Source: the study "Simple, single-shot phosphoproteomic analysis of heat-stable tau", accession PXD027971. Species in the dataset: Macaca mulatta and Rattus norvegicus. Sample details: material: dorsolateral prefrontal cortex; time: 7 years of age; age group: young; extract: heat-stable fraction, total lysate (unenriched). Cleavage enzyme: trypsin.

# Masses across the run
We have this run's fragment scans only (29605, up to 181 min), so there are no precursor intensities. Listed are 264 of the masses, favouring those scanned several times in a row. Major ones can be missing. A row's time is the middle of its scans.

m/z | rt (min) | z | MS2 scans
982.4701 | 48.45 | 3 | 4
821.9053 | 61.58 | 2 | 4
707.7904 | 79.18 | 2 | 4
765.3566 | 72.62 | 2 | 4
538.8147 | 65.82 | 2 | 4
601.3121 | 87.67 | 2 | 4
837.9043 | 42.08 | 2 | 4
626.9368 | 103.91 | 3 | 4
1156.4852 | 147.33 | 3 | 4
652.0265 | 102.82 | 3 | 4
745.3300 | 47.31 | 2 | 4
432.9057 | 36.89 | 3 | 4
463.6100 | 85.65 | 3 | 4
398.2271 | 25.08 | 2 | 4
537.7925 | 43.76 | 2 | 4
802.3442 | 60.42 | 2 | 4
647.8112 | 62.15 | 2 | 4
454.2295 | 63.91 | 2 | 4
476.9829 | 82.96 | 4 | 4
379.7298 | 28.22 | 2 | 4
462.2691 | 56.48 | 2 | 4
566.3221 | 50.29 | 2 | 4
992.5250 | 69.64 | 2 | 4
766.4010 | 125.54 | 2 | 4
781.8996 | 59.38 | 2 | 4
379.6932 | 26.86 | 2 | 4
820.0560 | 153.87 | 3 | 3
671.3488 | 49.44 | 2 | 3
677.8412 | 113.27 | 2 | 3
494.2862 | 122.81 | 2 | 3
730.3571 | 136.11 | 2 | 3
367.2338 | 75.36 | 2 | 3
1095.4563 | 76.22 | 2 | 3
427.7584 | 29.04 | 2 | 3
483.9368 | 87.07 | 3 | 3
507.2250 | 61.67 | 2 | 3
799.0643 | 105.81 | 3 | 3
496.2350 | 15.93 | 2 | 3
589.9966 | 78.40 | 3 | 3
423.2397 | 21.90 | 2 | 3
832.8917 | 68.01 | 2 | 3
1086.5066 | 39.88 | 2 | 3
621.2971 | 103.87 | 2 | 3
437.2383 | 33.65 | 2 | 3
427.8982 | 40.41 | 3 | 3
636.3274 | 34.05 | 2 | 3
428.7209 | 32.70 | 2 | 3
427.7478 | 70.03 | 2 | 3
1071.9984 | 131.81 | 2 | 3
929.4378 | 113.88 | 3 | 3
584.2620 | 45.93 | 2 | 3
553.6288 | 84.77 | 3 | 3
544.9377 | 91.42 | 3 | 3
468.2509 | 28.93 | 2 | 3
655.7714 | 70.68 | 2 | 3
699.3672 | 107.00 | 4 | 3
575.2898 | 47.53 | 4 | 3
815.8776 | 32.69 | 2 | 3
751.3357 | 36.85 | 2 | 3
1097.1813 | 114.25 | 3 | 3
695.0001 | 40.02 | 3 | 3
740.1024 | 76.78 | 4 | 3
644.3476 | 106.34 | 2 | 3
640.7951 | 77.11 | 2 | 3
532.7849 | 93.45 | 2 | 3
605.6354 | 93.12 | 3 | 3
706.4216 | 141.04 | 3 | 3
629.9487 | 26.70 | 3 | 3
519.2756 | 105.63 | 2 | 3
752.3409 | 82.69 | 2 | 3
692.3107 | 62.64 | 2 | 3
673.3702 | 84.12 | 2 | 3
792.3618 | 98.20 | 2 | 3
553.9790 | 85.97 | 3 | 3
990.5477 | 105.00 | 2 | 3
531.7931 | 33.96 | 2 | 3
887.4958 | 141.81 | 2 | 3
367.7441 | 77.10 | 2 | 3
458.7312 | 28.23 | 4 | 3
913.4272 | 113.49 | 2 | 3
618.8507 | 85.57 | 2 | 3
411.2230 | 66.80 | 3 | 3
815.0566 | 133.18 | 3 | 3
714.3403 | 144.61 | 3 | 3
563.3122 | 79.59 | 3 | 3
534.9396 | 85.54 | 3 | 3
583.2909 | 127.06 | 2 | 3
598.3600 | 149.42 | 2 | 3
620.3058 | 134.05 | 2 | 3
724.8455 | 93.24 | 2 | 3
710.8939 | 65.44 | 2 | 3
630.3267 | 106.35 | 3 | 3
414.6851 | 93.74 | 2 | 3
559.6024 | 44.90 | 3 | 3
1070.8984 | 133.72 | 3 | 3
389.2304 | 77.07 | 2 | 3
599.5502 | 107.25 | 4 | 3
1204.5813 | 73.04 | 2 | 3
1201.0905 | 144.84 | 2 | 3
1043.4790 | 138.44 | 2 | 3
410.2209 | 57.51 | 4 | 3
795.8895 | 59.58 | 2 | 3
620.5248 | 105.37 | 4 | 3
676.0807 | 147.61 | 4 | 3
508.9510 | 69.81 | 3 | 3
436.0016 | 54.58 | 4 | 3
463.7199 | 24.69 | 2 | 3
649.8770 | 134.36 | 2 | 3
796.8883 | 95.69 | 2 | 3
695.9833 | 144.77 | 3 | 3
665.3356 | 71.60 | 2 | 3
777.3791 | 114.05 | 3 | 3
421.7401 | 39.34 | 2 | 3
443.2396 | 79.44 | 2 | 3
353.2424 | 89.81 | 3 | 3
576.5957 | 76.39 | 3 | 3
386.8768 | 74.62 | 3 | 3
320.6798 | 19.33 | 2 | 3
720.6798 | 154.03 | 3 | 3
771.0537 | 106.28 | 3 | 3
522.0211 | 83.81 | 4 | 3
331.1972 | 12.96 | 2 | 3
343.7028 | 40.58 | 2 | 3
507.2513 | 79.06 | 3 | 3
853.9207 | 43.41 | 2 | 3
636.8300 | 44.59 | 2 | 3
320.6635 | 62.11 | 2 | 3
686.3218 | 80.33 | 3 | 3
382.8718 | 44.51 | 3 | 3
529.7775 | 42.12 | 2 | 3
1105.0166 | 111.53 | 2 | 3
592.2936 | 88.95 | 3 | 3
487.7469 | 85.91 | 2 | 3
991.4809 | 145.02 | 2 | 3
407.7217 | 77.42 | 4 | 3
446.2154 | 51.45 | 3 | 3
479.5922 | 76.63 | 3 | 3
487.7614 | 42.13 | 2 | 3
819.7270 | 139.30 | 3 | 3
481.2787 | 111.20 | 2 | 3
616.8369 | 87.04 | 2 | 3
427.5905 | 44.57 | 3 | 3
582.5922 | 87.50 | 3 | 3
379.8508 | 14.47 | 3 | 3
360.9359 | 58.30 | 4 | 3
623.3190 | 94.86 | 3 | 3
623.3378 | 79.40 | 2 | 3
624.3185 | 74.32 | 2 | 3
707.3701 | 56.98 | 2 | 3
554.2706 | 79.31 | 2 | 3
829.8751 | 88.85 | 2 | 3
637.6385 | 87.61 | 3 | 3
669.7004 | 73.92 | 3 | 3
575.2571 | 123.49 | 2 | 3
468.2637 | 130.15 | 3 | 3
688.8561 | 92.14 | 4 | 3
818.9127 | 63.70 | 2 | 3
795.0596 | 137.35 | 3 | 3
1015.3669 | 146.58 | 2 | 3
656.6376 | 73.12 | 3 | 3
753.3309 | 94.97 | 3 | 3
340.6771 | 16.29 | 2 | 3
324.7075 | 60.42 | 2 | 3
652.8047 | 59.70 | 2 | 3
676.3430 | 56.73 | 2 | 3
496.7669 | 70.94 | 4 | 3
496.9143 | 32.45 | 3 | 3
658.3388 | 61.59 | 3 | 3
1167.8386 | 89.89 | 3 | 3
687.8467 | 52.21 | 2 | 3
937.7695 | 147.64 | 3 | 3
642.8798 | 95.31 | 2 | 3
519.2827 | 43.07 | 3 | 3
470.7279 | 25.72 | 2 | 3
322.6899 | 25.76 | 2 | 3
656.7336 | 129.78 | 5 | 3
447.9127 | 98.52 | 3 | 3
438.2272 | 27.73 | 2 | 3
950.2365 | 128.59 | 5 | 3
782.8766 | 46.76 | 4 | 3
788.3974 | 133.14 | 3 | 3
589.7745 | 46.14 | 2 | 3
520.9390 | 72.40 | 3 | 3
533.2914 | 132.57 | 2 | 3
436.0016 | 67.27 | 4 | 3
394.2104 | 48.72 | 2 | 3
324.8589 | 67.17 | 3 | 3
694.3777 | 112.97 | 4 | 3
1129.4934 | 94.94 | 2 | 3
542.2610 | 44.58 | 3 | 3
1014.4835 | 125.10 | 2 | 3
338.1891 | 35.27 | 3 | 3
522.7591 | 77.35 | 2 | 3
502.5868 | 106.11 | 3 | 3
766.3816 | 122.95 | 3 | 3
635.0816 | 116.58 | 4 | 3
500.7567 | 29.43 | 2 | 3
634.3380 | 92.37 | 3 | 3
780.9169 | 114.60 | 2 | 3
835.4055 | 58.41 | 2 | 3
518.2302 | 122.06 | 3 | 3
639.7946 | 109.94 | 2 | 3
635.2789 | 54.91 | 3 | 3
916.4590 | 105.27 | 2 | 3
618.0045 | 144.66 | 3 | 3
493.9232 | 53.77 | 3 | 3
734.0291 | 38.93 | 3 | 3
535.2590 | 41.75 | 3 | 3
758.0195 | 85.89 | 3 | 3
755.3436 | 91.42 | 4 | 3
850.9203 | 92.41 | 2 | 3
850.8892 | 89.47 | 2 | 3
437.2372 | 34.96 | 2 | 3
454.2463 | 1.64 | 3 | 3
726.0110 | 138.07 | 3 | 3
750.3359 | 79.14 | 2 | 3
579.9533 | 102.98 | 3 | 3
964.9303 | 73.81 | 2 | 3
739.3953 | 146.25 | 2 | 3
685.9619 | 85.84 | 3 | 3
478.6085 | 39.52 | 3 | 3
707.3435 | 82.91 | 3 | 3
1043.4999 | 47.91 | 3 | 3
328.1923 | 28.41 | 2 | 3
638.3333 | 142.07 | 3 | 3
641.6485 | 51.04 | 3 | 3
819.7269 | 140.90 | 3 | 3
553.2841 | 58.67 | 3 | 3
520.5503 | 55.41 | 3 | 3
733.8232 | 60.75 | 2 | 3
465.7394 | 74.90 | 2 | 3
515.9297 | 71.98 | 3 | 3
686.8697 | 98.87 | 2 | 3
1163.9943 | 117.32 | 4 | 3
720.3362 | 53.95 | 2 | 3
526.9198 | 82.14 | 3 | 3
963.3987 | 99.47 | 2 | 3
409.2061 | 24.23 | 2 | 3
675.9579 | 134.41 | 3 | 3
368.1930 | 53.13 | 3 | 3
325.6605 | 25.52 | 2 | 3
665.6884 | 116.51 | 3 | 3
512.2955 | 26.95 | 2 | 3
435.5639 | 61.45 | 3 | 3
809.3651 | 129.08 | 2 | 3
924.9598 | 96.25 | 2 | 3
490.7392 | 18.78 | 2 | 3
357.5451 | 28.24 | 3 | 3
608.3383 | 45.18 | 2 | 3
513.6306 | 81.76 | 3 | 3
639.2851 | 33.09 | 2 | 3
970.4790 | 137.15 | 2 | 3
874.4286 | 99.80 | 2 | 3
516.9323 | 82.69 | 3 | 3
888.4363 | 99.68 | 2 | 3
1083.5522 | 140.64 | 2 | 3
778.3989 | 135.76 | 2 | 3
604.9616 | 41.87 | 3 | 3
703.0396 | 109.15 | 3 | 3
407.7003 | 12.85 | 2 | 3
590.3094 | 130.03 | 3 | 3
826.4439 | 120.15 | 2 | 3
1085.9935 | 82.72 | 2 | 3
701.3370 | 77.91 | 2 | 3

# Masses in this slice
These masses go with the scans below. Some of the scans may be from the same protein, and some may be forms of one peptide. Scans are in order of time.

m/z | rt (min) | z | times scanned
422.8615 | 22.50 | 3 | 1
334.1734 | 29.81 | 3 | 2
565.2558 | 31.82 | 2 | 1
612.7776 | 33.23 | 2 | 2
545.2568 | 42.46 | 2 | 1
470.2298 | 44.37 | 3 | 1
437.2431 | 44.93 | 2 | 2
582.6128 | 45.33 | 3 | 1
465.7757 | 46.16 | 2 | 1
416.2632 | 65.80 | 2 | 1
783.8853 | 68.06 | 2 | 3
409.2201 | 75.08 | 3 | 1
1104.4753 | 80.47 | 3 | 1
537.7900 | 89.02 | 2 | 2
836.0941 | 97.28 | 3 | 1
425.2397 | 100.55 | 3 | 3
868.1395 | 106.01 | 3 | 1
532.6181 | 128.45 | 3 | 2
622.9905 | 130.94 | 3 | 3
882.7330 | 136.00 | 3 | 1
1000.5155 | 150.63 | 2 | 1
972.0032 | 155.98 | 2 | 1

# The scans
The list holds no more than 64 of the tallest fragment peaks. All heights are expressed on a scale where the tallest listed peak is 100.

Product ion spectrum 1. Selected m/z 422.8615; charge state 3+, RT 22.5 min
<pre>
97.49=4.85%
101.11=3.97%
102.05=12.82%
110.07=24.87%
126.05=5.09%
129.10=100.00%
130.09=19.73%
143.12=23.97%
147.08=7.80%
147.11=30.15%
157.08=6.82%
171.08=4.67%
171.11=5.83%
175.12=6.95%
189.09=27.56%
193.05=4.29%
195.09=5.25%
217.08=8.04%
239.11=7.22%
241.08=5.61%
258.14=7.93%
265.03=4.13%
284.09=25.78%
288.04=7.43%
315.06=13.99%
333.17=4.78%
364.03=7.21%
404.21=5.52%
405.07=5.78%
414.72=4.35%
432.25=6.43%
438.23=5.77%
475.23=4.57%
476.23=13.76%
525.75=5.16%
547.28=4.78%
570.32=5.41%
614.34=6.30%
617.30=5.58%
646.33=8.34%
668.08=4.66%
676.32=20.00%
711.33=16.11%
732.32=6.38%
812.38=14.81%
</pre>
Assignment: SETHAAGHAEEK, probability 0.90
Ion assignments: 147.11 [y1], 476.23 [y4], 812.38 [y8], 475.23 [y9^2+], 525.75 [y10^2+], 217.08 [b2], 129.10 [y1-H2O], 130.09 [y1-NH3], 258.14 [y2-H2O], 189.09 [a2], 101.11 [imm(K)], 102.05 [imm(E)], 110.07 [imm(H)]

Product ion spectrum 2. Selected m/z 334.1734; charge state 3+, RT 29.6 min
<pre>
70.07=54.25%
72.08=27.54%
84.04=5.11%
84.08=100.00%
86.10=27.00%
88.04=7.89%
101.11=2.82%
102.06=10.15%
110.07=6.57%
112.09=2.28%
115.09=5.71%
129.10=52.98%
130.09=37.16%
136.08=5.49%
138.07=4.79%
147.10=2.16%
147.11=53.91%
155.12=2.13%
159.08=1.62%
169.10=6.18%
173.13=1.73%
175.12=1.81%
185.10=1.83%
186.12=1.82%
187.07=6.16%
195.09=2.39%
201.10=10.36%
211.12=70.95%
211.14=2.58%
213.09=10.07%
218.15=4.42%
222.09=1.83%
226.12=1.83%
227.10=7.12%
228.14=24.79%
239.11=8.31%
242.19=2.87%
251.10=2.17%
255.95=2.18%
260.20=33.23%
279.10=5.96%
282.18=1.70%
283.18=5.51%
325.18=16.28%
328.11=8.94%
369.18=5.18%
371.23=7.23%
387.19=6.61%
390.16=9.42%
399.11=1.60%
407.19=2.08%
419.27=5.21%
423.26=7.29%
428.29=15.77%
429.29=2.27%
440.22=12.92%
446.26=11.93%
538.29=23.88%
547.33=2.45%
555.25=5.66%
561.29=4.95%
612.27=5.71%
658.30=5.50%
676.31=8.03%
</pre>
Assignment: ARPDDGELK, probability 0.99
Ion assignments: 147.11 [y1], 260.20 [y2], 446.26 [y4], 561.29 [y5], 676.31 [y6], 228.14 [b2], 440.22 [b4], 555.25 [b5], 612.27 [b6], 129.10 [y1-H2O], 130.09 [y1-NH3], 242.19 [y2-H2O], 371.23 [y3-H2O], 186.12 [y3-H2O^2+], 658.30 [y6-H2O], 211.12 [b2-NH3], 159.08 [int(GE-CO)], 187.07 [int(GE)], 213.09 [int(PD)], 328.11 [int(PDD)], 70.07 [imm(P)], 84.04 [imm(E-H2O)], 84.08 [imm(K-NH3)], 86.10 [imm(L/I)], 88.04 [imm(D)], 101.11 [imm(K)], 102.06 [imm(E)], 112.09 [imm(R-NH3)]

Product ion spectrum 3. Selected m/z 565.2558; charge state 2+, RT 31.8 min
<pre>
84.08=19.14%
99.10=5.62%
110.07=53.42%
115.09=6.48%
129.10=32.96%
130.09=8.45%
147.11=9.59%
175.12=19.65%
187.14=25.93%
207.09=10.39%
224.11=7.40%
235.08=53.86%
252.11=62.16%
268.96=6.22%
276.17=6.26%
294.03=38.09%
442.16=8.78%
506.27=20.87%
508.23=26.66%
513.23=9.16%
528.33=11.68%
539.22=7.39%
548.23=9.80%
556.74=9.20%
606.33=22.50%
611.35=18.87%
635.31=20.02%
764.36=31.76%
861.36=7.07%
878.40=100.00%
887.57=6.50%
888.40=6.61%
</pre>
Assignment: NHNEEMVTR, probability 0.99
Ion assignments: 175.12 [y1], 276.17 [y2], 506.27 [y4], 635.31 [y5], 764.36 [y6], 878.40 [y7], 508.23 [y8^2+], 252.11 [b2], 235.08 [b2-NH3], 224.11 [a2], 556.74 [prec-NH3^2+], 110.07 [imm(H)]

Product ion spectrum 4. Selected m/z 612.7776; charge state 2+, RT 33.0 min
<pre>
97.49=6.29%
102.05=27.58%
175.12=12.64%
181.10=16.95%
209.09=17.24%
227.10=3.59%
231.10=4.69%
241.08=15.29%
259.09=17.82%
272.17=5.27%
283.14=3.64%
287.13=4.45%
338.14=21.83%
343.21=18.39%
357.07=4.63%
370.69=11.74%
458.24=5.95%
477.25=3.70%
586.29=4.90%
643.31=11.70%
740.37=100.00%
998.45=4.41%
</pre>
Assignment: EPEEPGQDAPR, probability 0.99
Ion assignments: 175.12 [y1], 272.17 [y2], 343.21 [y3], 458.24 [y4], 586.29 [y5], 643.31 [y6], 740.37 [y7], 370.69 [y7^2+], 998.45 [y9], 227.10 [b2], 209.09 [b2-H2O], 338.14 [b3-H2O], 102.05 [a1], 231.10 [int(EE-CO)], 241.08 [int(EE-H2O)], 259.09 [int(EE)], 283.14 [int(PGQ)]

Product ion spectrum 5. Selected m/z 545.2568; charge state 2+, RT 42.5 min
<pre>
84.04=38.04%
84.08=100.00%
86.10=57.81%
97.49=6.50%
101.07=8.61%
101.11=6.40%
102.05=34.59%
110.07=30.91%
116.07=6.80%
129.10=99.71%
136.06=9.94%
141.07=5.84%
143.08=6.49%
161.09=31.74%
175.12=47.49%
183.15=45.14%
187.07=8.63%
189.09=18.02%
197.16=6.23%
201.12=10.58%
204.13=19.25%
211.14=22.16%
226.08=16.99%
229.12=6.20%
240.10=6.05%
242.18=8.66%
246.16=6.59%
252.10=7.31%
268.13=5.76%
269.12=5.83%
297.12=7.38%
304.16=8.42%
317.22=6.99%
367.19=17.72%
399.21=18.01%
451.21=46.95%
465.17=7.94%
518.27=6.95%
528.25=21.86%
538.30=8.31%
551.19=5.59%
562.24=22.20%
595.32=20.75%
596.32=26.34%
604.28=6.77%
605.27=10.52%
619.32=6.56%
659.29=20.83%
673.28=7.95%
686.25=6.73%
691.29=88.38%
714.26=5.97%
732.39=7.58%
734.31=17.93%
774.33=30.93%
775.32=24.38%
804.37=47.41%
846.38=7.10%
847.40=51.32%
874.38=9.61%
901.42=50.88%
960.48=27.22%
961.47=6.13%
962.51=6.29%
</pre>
Assignment: TSPLEEEER, probability 0.99
Ion assignments: 175.12 [y1], 304.16 [y2], 562.24 [y4], 691.29 [y5], 804.37 [y6], 901.42 [y7], 451.21 [y7^2+], 189.09 [b2], 673.28 [y5-H2O], 268.13 [b3-H2O], 161.09 [a2], 84.04 [imm(E-H2O)], 86.10 [imm(L/I)], 102.05 [imm(E)]

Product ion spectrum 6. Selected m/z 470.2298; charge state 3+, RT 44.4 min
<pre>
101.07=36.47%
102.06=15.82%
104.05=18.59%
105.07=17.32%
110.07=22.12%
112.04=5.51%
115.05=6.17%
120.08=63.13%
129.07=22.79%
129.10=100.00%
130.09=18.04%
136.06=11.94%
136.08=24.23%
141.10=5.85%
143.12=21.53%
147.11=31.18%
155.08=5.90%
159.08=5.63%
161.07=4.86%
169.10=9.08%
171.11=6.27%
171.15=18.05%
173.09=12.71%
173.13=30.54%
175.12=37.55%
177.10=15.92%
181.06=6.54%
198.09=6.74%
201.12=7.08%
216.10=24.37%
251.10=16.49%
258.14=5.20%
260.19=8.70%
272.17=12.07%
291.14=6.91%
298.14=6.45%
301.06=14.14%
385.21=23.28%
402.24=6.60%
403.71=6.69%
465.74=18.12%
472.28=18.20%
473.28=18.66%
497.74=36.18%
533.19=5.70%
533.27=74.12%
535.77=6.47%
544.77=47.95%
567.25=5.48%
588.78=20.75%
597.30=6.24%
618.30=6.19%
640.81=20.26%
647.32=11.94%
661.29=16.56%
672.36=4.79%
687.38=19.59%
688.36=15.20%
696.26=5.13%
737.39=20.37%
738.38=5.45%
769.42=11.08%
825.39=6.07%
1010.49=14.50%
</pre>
Assignment: GASQAGMTGYGRPR, probability 0.99
Ion assignments: 175.12 [y1], 272.17 [y2], 403.71 [y7^2+], 497.74 [y9^2+], 533.27 [y10^2+], 597.30 [y11^2+], 640.81 [y12^2+], 129.07 [b2], 216.10 [b3], 688.36 [y6-NH3], 588.78 [y11-NH3^2+], 198.09 [b3-H2O], 101.07 [a2], 104.05 [imm(M)], 136.08 [imm(Y)]

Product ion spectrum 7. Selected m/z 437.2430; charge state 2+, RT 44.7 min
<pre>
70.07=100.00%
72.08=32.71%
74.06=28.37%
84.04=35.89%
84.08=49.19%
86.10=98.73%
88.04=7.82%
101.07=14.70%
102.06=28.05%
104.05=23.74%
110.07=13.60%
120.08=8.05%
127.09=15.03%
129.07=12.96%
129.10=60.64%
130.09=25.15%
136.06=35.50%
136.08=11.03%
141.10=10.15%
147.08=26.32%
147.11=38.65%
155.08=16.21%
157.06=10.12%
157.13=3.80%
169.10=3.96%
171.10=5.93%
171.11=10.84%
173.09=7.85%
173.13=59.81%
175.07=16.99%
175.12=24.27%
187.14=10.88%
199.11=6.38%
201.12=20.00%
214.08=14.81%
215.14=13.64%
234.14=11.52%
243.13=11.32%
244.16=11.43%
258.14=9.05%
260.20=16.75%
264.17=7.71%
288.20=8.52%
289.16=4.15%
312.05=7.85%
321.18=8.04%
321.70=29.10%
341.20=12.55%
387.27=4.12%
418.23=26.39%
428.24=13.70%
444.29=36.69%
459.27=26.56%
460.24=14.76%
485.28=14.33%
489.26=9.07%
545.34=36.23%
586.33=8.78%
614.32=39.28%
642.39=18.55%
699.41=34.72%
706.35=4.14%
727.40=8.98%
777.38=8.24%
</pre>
Assignment: SSGPTGLVR, probability 0.99
Ion assignments: 175.12 [y1], 387.27 [y3], 444.29 [y4], 545.34 [y5], 642.39 [y6], 321.70 [y6^2+], 699.41 [y7], 175.07 [b2], 264.17 [y5-H2O^2+], 341.20 [y7-H2O^2+], 157.06 [b2-H2O], 214.08 [b3-H2O], 147.08 [a2], 428.24 [prec-H2O^2+], 70.07 [imm(P)], 72.08 [imm(V)], 74.06 [imm(T)], 86.10 [imm(L/I)]

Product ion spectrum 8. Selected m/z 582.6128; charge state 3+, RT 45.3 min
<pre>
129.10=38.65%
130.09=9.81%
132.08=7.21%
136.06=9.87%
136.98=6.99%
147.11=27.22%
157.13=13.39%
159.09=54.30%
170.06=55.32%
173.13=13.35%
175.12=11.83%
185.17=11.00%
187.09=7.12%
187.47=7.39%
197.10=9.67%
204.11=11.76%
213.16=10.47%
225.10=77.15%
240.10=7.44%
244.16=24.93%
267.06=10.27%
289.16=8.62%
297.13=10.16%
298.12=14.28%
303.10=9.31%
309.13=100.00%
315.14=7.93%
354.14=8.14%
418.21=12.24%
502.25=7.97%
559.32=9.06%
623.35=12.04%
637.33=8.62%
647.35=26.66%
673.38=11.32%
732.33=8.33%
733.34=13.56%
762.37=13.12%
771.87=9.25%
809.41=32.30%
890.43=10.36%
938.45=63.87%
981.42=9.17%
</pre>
Assignment: WQQQGDLQDTKENR, probability 0.99
Ion assignments: 175.12 [y1], 289.16 [y2], 418.21 [y3], 647.35 [y5], 762.37 [y6], 890.43 [y7], 502.25 [y8^2+], 315.14 [b2], 771.87 [y13-NH3^2+], 297.13 [b2-H2O], 298.12 [b2-NH3], 159.09 [imm(W)]
Apparently also in the isolation window: SHEGETAYIR (2+, m/z 581.78): 225.10 [b2], 354.14 [b3], 623.35 [y5], 809.41 [y7], 938.45 [y8]

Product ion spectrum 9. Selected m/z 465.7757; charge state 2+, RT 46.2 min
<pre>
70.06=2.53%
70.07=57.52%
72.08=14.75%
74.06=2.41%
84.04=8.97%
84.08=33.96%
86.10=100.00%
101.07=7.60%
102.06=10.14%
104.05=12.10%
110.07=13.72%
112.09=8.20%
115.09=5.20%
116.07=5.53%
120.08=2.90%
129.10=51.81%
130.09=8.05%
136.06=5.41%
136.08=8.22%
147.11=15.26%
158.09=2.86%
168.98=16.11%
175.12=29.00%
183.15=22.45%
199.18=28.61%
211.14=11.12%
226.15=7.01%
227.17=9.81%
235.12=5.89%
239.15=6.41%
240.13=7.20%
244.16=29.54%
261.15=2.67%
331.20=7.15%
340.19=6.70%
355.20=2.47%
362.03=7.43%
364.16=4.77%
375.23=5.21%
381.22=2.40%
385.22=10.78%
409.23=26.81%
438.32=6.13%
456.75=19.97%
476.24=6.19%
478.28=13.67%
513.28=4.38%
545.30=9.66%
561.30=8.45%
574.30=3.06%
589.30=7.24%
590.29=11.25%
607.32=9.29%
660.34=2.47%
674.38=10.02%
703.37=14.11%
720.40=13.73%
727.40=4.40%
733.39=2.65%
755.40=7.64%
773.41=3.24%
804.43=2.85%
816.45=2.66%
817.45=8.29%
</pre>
Assignment: IPIEPHPK, probability 0.99
Ion assignments: 147.11 [y1], 244.16 [y2], 381.22 [y3], 478.28 [y4], 607.32 [y5], 720.40 [y6], 817.45 [y7], 409.23 [y7^2+], 211.14 [b2], 129.10 [y1-H2O], 130.09 [y1-NH3], 226.15 [y2-H2O], 589.30 [y5-H2O], 590.29 [y5-NH3], 703.37 [y6-NH3], 183.15 [a2], 235.12 [int(PH)], 340.19 [int(PIE)], 364.16 [int(EPH)], 574.30 [int(PIEPH)], 70.07 [imm(P)], 84.04 [imm(E-H2O)], 84.08 [imm(K-NH3)], 86.10 [imm(L/I)], 102.06 [imm(E)], 110.07 [imm(H)]

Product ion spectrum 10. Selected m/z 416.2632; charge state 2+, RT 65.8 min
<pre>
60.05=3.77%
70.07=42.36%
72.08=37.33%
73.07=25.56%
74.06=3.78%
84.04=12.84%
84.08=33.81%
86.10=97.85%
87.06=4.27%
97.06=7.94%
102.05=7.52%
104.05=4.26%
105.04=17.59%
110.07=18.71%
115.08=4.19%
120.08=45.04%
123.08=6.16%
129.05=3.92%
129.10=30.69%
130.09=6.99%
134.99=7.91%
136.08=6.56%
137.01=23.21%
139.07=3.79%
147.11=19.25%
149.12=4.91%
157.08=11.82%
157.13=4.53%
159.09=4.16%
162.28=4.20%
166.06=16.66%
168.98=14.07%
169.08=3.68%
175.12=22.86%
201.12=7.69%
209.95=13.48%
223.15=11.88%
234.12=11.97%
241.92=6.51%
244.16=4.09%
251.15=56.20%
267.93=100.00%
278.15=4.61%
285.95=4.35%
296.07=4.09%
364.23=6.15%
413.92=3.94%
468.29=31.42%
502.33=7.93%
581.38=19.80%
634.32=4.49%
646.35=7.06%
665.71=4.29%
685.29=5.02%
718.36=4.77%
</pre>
Assignment: none found

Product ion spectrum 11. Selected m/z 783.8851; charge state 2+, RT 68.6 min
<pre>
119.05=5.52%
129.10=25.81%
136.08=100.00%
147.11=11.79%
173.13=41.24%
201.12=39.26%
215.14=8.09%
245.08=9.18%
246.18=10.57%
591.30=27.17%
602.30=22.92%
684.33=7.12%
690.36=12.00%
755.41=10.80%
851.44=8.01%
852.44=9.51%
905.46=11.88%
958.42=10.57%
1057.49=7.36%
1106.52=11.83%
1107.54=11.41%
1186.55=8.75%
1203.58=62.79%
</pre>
Assignment: SLYPSNSQVSEEVK, probability 0.99
Ion assignments: 147.11 [y1], 246.18 [y2], 591.30 [y5], 690.36 [y6], 905.46 [y8], 1106.52 [y10], 1203.58 [y11], 602.30 [y11^2+], 201.12 [b2], 129.10 [y1-H2O], 1186.55 [y11-NH3], 173.13 [a2], 136.08 [imm(Y)]

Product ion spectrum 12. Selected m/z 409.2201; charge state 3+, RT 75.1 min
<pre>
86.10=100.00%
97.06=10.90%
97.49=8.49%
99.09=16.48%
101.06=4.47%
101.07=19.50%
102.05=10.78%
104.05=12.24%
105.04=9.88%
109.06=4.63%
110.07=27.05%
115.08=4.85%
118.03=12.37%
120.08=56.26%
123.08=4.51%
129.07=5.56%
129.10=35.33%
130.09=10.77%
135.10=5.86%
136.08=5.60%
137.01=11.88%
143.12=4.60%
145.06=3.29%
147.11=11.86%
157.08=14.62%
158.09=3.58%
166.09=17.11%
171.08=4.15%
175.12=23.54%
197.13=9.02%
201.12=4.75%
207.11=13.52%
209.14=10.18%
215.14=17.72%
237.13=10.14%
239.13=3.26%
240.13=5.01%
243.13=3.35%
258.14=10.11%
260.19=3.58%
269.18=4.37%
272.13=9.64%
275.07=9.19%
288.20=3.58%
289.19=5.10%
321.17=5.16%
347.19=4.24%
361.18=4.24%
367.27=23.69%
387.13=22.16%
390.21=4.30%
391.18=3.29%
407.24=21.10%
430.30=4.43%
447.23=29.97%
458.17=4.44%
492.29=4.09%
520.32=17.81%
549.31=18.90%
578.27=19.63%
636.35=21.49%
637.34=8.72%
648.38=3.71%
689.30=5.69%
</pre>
Assignment: HVIGLQMGTNR, probability 0.99
Ion assignments: 175.12 [y1], 390.21 [y3], 447.23 [y4], 578.27 [y5], 237.13 [b2], 407.24 [b4], 520.32 [b5], 648.38 [b6], 158.09 [y1-NH3], 272.13 [y2-NH3], 689.30 [y6-NH3], 209.14 [a2], 86.10 [imm(L/I)], 101.07 [imm(Q)], 104.05 [imm(M)], 110.07 [imm(H)]

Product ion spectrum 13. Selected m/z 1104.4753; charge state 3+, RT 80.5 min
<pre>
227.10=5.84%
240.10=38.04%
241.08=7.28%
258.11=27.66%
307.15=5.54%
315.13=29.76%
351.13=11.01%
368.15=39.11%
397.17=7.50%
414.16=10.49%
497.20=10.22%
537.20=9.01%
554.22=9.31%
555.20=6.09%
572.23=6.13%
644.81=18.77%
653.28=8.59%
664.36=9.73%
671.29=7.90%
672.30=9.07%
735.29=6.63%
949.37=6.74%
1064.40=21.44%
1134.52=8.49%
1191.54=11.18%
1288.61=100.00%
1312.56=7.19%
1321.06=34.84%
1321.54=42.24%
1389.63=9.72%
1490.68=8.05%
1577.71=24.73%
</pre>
Assignment: EQQEGVPNSDEGYWDSTTPGPEEDSASSGKK, probability 0.90
Ion assignments: 664.36 [y7], 1134.52 [y11], 1191.54 [y12], 1288.61 [y13], 644.81 [y13^2+], 1389.63 [y14], 1490.68 [y15], 1577.71 [y16], 1321.06 [y25^2+], 258.11 [b2], 572.23 [b5], 671.29 [b6], 1312.56 [y25-NH3^2+], 240.10 [b2-H2O], 241.08 [b2-NH3], 368.15 [b3-H2O], 497.20 [b4-H2O], 554.22 [b5-H2O], 555.20 [b5-NH3], 653.28 [b6-H2O], 227.10 [int(PE)], 315.13 [int(QEG)]

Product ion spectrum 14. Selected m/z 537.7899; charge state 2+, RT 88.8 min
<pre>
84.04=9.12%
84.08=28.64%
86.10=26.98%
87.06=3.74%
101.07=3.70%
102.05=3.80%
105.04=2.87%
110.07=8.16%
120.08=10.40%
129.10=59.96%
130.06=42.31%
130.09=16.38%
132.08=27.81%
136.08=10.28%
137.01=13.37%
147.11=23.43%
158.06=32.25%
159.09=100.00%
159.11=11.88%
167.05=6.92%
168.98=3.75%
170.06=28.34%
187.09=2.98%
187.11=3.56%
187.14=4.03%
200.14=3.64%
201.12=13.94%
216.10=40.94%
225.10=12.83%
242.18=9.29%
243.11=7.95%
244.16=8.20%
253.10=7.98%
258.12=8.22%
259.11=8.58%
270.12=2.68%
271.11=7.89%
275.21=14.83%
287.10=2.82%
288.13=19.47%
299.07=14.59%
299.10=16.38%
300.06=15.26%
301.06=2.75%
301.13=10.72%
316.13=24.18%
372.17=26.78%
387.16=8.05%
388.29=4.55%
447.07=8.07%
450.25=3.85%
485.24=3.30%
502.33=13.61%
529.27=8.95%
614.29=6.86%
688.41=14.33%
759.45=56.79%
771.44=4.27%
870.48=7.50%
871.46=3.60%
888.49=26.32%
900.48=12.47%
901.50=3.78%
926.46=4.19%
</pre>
Assignment: WEAWNLKK, probability 0.99
Ion assignments: 147.11 [y1], 275.21 [y2], 388.29 [y3], 502.33 [y4], 688.41 [y5], 759.45 [y6], 888.49 [y7], 316.13 [b2], 387.16 [b3], 129.10 [y1-H2O], 130.09 [y1-NH3], 870.48 [y7-H2O], 871.46 [y7-NH3], 288.13 [a2], 529.27 [prec-NH3^2+], 372.17 [int(AWN)], 485.24 [int(AWNL)], 84.04 [imm(E-H2O)], 84.08 [imm(K-NH3)], 86.10 [imm(L/I)], 87.06 [imm(N)], 102.05 [imm(E)], 159.09 [imm(W)]

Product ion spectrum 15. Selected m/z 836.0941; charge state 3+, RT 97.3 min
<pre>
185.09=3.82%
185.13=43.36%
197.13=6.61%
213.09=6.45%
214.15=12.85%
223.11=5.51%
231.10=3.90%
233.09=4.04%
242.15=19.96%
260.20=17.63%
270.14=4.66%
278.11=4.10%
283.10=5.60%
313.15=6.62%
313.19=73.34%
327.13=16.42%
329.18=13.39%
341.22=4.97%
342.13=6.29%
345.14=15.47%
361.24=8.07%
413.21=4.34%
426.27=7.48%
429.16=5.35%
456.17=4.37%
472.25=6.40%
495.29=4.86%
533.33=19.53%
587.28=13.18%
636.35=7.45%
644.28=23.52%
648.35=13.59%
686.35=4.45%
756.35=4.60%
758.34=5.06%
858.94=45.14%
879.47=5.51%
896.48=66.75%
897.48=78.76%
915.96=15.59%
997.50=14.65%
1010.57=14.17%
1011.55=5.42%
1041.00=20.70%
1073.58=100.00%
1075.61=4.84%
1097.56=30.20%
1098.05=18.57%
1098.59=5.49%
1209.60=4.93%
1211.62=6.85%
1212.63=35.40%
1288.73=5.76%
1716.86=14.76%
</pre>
Assignment: AIQLSYNPDESSKPNTIDTATLK, probability 0.99
Ion assignments: 260.20 [y2], 361.24 [y3], 533.33 [y5], 648.35 [y6], 1073.58 [y10], 1716.86 [y16], 858.94 [y16^2+], 915.96 [y17^2+], 997.50 [y18^2+], 1041.00 [y19^2+], 185.13 [b2], 313.19 [b3], 426.27 [b4], 636.35 [y12-NH3^2+], 1209.60 [y22-NH3^2+], 495.29 [b5-H2O], 185.09 [int(PD-CO)], 213.09 [int(PD)], 214.15 [int(IQ-CO)], 242.15 [int(IQ)], 278.11 [int(YN)], 313.15 [int(PNT)], 327.13 [int(NPD)], 329.18 [int(QLS)], 342.13 [int(PDE)], 429.16 [int(PDES)], 456.17 [int(NPDE)], 644.28 [int(PDESSK)]
Apparently also in the isolation window: ETNLDSLPLVDTHSK (2+, m/z 834.93): 231.10 [b2], 345.14 [b3], 472.25 [y4], 587.28 [y5], 896.48 [y8], 1211.62 [y11]

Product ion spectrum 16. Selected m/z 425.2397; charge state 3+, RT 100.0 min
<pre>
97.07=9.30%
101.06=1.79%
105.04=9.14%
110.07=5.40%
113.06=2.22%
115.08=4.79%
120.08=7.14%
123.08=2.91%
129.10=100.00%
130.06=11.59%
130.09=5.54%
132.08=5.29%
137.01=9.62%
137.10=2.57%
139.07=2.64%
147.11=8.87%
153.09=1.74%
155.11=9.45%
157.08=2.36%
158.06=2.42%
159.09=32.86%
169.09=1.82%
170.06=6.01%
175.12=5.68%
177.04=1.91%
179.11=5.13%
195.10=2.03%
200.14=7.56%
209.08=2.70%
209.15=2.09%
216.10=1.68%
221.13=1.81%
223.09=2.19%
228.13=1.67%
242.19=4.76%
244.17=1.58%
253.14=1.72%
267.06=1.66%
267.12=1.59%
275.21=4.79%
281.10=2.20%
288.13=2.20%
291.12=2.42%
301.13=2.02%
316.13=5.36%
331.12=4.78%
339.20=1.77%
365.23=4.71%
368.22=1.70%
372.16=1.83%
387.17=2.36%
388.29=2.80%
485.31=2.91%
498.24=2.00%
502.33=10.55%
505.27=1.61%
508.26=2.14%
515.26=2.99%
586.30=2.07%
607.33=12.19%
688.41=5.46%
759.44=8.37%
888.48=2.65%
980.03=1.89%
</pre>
Compared with scan 14, this peptide measures about 199.13 Da heavier. The peaks in common include that scan's y1, y2, y3, y4, y5, y6 and y7. Moved by the same mass: scan 14's b2 to 515.26 (b4 here), b3 to 586.30 (b5 here).
Assignment: AKWEAWNLKK, probability 0.99
Ion assignments: 147.11 [y1], 275.21 [y2], 388.29 [y3], 502.33 [y4], 688.41 [y5], 759.44 [y6], 888.48 [y7], 200.14 [b2], 515.26 [b4], 586.30 [b5], 129.10 [y1-H2O], 130.09 [y1-NH3], 485.31 [y4-NH3], 498.24 [b4-NH3], 372.16 [int(AWN)], 387.17 [int(WEA)], 159.09 [imm(W)]

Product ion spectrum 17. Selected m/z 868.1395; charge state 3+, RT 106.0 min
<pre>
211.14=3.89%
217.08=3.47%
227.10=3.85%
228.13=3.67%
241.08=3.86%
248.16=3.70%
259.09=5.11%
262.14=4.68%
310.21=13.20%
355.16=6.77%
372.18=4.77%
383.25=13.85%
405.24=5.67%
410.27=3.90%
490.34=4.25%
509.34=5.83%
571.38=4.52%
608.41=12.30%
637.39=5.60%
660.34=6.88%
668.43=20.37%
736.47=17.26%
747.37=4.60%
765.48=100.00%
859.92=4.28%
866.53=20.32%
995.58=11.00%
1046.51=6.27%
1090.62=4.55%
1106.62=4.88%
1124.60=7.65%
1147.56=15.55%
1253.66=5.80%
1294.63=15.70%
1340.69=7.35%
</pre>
Assignment: KAPLVVQPEQTASEEETPPPLLTK, probability 0.99
Ion assignments: 248.16 [y2], 571.38 [y5], 668.43 [y6], 765.48 [y7], 383.25 [y7^2+], 866.53 [y8], 995.58 [y9], 1253.66 [y11], 1340.69 [y12], 410.27 [b4], 509.34 [b5], 608.41 [b6], 736.47 [b7], 1090.62 [b10], 859.92 [b16-H2O^2+], 211.14 [int(PL)], 217.08 [int(SE)], 227.10 [int(PE)], 228.13 [int(VQ)], 241.08 [int(EE-H2O)], 259.09 [int(EE)], 310.21 [int(PLV)], 355.16 [int(QPE)]

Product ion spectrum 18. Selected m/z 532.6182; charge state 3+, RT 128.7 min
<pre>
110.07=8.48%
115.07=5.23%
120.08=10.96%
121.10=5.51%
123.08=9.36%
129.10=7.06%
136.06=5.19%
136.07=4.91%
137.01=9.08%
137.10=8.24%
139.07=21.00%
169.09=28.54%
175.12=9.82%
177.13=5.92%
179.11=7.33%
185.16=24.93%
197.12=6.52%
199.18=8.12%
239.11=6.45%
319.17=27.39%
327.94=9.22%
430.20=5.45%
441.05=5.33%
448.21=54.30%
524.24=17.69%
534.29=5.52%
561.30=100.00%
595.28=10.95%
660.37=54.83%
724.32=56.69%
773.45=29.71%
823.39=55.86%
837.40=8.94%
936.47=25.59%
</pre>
Assignment: THDGLAEVLVLESGR, probability 0.99
Ion assignments: 175.12 [y1], 319.17 [y3], 448.21 [y4], 561.30 [y5], 660.37 [y6], 773.45 [y7], 239.11 [b2], 524.24 [b5], 595.28 [b6], 724.32 [b7], 823.39 [b8], 936.47 [b9], 430.20 [y4-H2O], 110.07 [imm(H)]

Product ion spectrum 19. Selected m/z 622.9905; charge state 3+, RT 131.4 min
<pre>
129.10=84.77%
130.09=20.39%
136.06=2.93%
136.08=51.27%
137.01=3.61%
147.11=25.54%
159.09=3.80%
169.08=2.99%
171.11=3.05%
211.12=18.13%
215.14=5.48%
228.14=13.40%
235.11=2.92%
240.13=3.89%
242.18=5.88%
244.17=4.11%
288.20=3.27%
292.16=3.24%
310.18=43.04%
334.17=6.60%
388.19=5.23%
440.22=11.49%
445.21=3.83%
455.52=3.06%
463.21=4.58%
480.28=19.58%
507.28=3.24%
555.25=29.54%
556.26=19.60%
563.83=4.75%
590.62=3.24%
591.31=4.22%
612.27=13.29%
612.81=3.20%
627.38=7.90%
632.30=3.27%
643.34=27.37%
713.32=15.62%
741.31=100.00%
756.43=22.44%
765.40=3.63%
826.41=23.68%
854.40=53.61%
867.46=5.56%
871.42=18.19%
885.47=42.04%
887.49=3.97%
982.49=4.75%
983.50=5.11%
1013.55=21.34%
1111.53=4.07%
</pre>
Relative to scan 2, this peptide measures about 866.45 Da heavier. Recurring here: scan 2's b2, b4, b5, b6 and y1.
Assignment: ARPDDGELKELYGLYK, probability 0.99
Ion assignments: 147.11 [y1], 310.18 [y2], 480.28 [y4], 643.34 [y5], 756.43 [y6], 885.47 [y7], 1013.55 [y8], 507.28 [y8^2+], 563.83 [y9^2+], 228.14 [b2], 440.22 [b4], 555.25 [b5], 612.27 [b6], 741.31 [b7], 854.40 [b8], 982.49 [b9], 1111.53 [b10], 556.26 [b10^2+], 612.81 [b11^2+], 129.10 [y1-H2O], 130.09 [y1-NH3], 292.16 [y2-H2O], 867.46 [y7-H2O], 211.12 [b2-NH3], 713.32 [a7], 826.41 [a8], 171.11 [int(GL)], 242.18 [int(LK)], 334.17 [int(LYG)], 463.21 [int(ELYG)], 136.08 [imm(Y)], 983.50 [b9 isotope]

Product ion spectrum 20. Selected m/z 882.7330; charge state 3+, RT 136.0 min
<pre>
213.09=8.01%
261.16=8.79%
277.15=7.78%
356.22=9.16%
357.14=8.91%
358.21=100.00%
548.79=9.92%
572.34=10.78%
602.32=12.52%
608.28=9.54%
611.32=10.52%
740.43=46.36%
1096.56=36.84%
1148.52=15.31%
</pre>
Assignment: DSYSGDALYDLYADPDGSPATLPGGK at M+1, probability 0.60; else other, probability 0.40
Ion assignments: 261.16 [y3], 358.21 [y4], 572.34 [y6], 740.43 [y8], 1096.56 [y12], 548.79 [y12^2+], 213.09 [int(DP)], 277.15 [int(LY)], 357.14 [int(PDGS)]

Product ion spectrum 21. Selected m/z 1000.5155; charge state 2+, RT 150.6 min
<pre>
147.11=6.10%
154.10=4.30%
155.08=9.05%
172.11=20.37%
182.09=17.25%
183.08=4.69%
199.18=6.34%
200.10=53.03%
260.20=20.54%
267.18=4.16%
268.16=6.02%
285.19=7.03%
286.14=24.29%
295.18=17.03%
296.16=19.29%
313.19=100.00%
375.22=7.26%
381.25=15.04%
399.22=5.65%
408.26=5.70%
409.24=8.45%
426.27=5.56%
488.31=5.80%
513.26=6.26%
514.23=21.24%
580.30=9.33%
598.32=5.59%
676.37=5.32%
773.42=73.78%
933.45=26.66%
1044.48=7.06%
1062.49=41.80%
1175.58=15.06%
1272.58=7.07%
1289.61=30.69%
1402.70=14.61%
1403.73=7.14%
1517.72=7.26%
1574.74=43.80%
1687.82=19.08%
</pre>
Assignment: QAIIGDINIEC(cam)PGMLDLK, probability 0.99
Ion assignments: 147.11 [y1], 260.20 [y2], 375.22 [y3], 488.31 [y4], 676.37 [y6], 773.42 [y7], 933.45 [y8], 1062.49 [y9], 1175.58 [y10], 1289.61 [y11], 1402.70 [y12], 1517.72 [y13], 1574.74 [y14], 1687.82 [y15], 200.10 [b2], 313.19 [b3], 426.27 [b4], 598.32 [b6], 1044.48 [y9-H2O], 1272.58 [y11-NH3], 182.09 [b2-H2O], 183.08 [b2-NH3], 295.18 [b3-H2O], 296.16 [b3-NH3], 408.26 [b4-H2O], 409.24 [b4-NH3], 580.30 [b6-H2O], 172.11 [a2], 285.19 [a3], 155.08 [int(PG)], 286.14 [int(IGD)], 514.23 [int(PGMLD)]

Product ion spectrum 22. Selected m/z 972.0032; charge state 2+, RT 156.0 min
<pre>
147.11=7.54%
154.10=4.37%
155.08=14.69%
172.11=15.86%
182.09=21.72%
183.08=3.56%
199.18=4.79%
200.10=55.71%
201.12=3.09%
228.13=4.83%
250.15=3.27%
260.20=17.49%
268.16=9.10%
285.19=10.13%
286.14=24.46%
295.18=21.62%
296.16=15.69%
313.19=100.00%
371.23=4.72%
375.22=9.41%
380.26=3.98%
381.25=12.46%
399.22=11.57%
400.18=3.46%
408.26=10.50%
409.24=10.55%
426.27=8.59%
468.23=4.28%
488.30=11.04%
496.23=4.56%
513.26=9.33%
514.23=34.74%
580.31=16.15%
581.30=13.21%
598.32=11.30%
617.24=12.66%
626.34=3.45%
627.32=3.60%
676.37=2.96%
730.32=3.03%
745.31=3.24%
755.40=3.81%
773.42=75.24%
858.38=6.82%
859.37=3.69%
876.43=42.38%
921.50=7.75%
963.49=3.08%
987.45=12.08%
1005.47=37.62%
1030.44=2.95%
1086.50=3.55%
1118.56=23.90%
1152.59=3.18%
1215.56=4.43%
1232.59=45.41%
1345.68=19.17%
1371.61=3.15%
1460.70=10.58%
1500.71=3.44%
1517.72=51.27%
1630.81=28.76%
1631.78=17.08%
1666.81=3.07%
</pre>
Compared with scan 21, this peptide measures about 57.02 Da lighter. The peaks in common include scan 21's b4, b6, y1, y2, y3, y4, y6 and y7. Moved by the same mass: that scan's y8 to 876.43, y9 to 1005.47, y10 to 1118.56, y11 to 1232.59, y12 to 1345.68.
Assignment: QAIIGDINIECPGMLDLK, probability 0.99
Ion assignments: 147.11 [y1], 260.20 [y2], 375.22 [y3], 488.30 [y4], 676.37 [y6], 773.42 [y7], 876.43 [y8], 1005.47 [y9], 1118.56 [y10], 1232.59 [y11], 1345.68 [y12], 1460.70 [y13], 1517.72 [y14], 1630.81 [y15], 200.10 [b2], 313.19 [b3], 426.27 [b4], 598.32 [b6], 755.40 [y7-H2O], 987.45 [y9-H2O], 1215.56 [y11-NH3], 1500.71 [y14-NH3], 182.09 [b2-H2O], 183.08 [b2-NH3], 295.18 [b3-H2O], 296.16 [b3-NH3], 408.26 [b4-H2O], 409.24 [b4-NH3], 580.31 [b6-H2O], 581.30 [b6-NH3], 921.50 [b9-NH3], 172.11 [a2], 285.19 [a3], 963.49 [prec-NH3^2+], 155.08 [int(PG)], 228.13 [int(IN)], 286.14 [int(IGD)], 399.22 [int(IIGD)], 400.18 [int(GDIN)], 514.23 [int(PGMLD)], 627.32 [int(PGMLDL)]

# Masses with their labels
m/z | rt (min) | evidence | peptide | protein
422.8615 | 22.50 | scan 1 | SETHAAGHAEEK | CHGB
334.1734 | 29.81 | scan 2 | ARPDDGELK | ACBD7
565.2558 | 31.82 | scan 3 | NHNEEMVTR | CHGB
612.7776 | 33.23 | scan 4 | EPEEPGQDAPR | AMER2
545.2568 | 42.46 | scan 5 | TSPLEEEER | ACIN1
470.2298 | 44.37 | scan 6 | GASQAGMTGYGRPR | TAGLN
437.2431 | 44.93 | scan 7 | SSGPTGLVR | AMER2
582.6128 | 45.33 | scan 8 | WQQQGDLQDTKENR | CHGB
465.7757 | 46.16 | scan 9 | IPIEPHPK | AMER2
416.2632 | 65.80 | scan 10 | unknown | -
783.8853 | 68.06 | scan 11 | SLYPSNSQVSEEVK | CHGB
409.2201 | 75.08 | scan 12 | HVIGLQMGTNR | TAGLN
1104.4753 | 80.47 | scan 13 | EQQEGVPNSDEGYWDSTTPGPEEDSASSGKK | AMER2
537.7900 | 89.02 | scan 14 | WEAWNLKK | ACBD7
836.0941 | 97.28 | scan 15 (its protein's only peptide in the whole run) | AIQLSYNPDESSKPNTIDTATLK | Fibrinogen gamma chain (F6UYY8) (rests on one peptide)
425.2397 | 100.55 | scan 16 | AKWEAWNLKK | ACBD7
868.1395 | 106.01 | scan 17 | KAPLVVQPEQTASEEETPPPLLTK | ACIN1
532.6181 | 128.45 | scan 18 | THDGLAEVLVLESGR | AMER2
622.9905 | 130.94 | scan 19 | ARPDDGELKELYGLYK | ACBD7
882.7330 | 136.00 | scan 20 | DSYSGDALYDLYADPDGSPATLPGGK at M+1 (uncertain) | AMER2, if the peptide is right
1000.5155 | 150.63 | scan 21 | QAIIGDINIEC(cam)PGMLDLK | ACBD7
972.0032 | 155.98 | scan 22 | QAIIGDINIECPGMLDLK | ACBD7

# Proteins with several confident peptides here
- Scans 1, 3, 8 and 11: 4 peptides of Secretogranin-1 (CHGB, A0A5F8A667). These scans cover residues 80-88, 193-206, 270-281 and 536-549 of its 730 residues.
- Scans 2, 14, 16, 19, 21 and 22: 5 peptides of Acyl-CoA-binding domain-containing protein 7 (ACBD7, A0A1D5QHH2). These scans cover residues 19-52 and 55-64 of its 88 residues.
- Scans 4, 7, 9, 13 and 18: 5 peptides of APC membrane recruitment protein 2 (AMER2, F7HQM9). These scans cover residues 92-100, 103-117, 245-255, 375-382 and 391-421 of its 550 residues. Scan 20 may belong here too.
- Scans 5 and 17: 2 peptides of Apoptotic chromatin condensation inducer in the nucleus (ACIN1, A0A1D5QZ94). These scans cover residues 363-371 and 397-420 of its 1340 residues.
- Scans 6 and 12: 2 peptides of Transgelin (TAGLN, F6WXC6). These scans cover residues 173-197 of its 201 residues.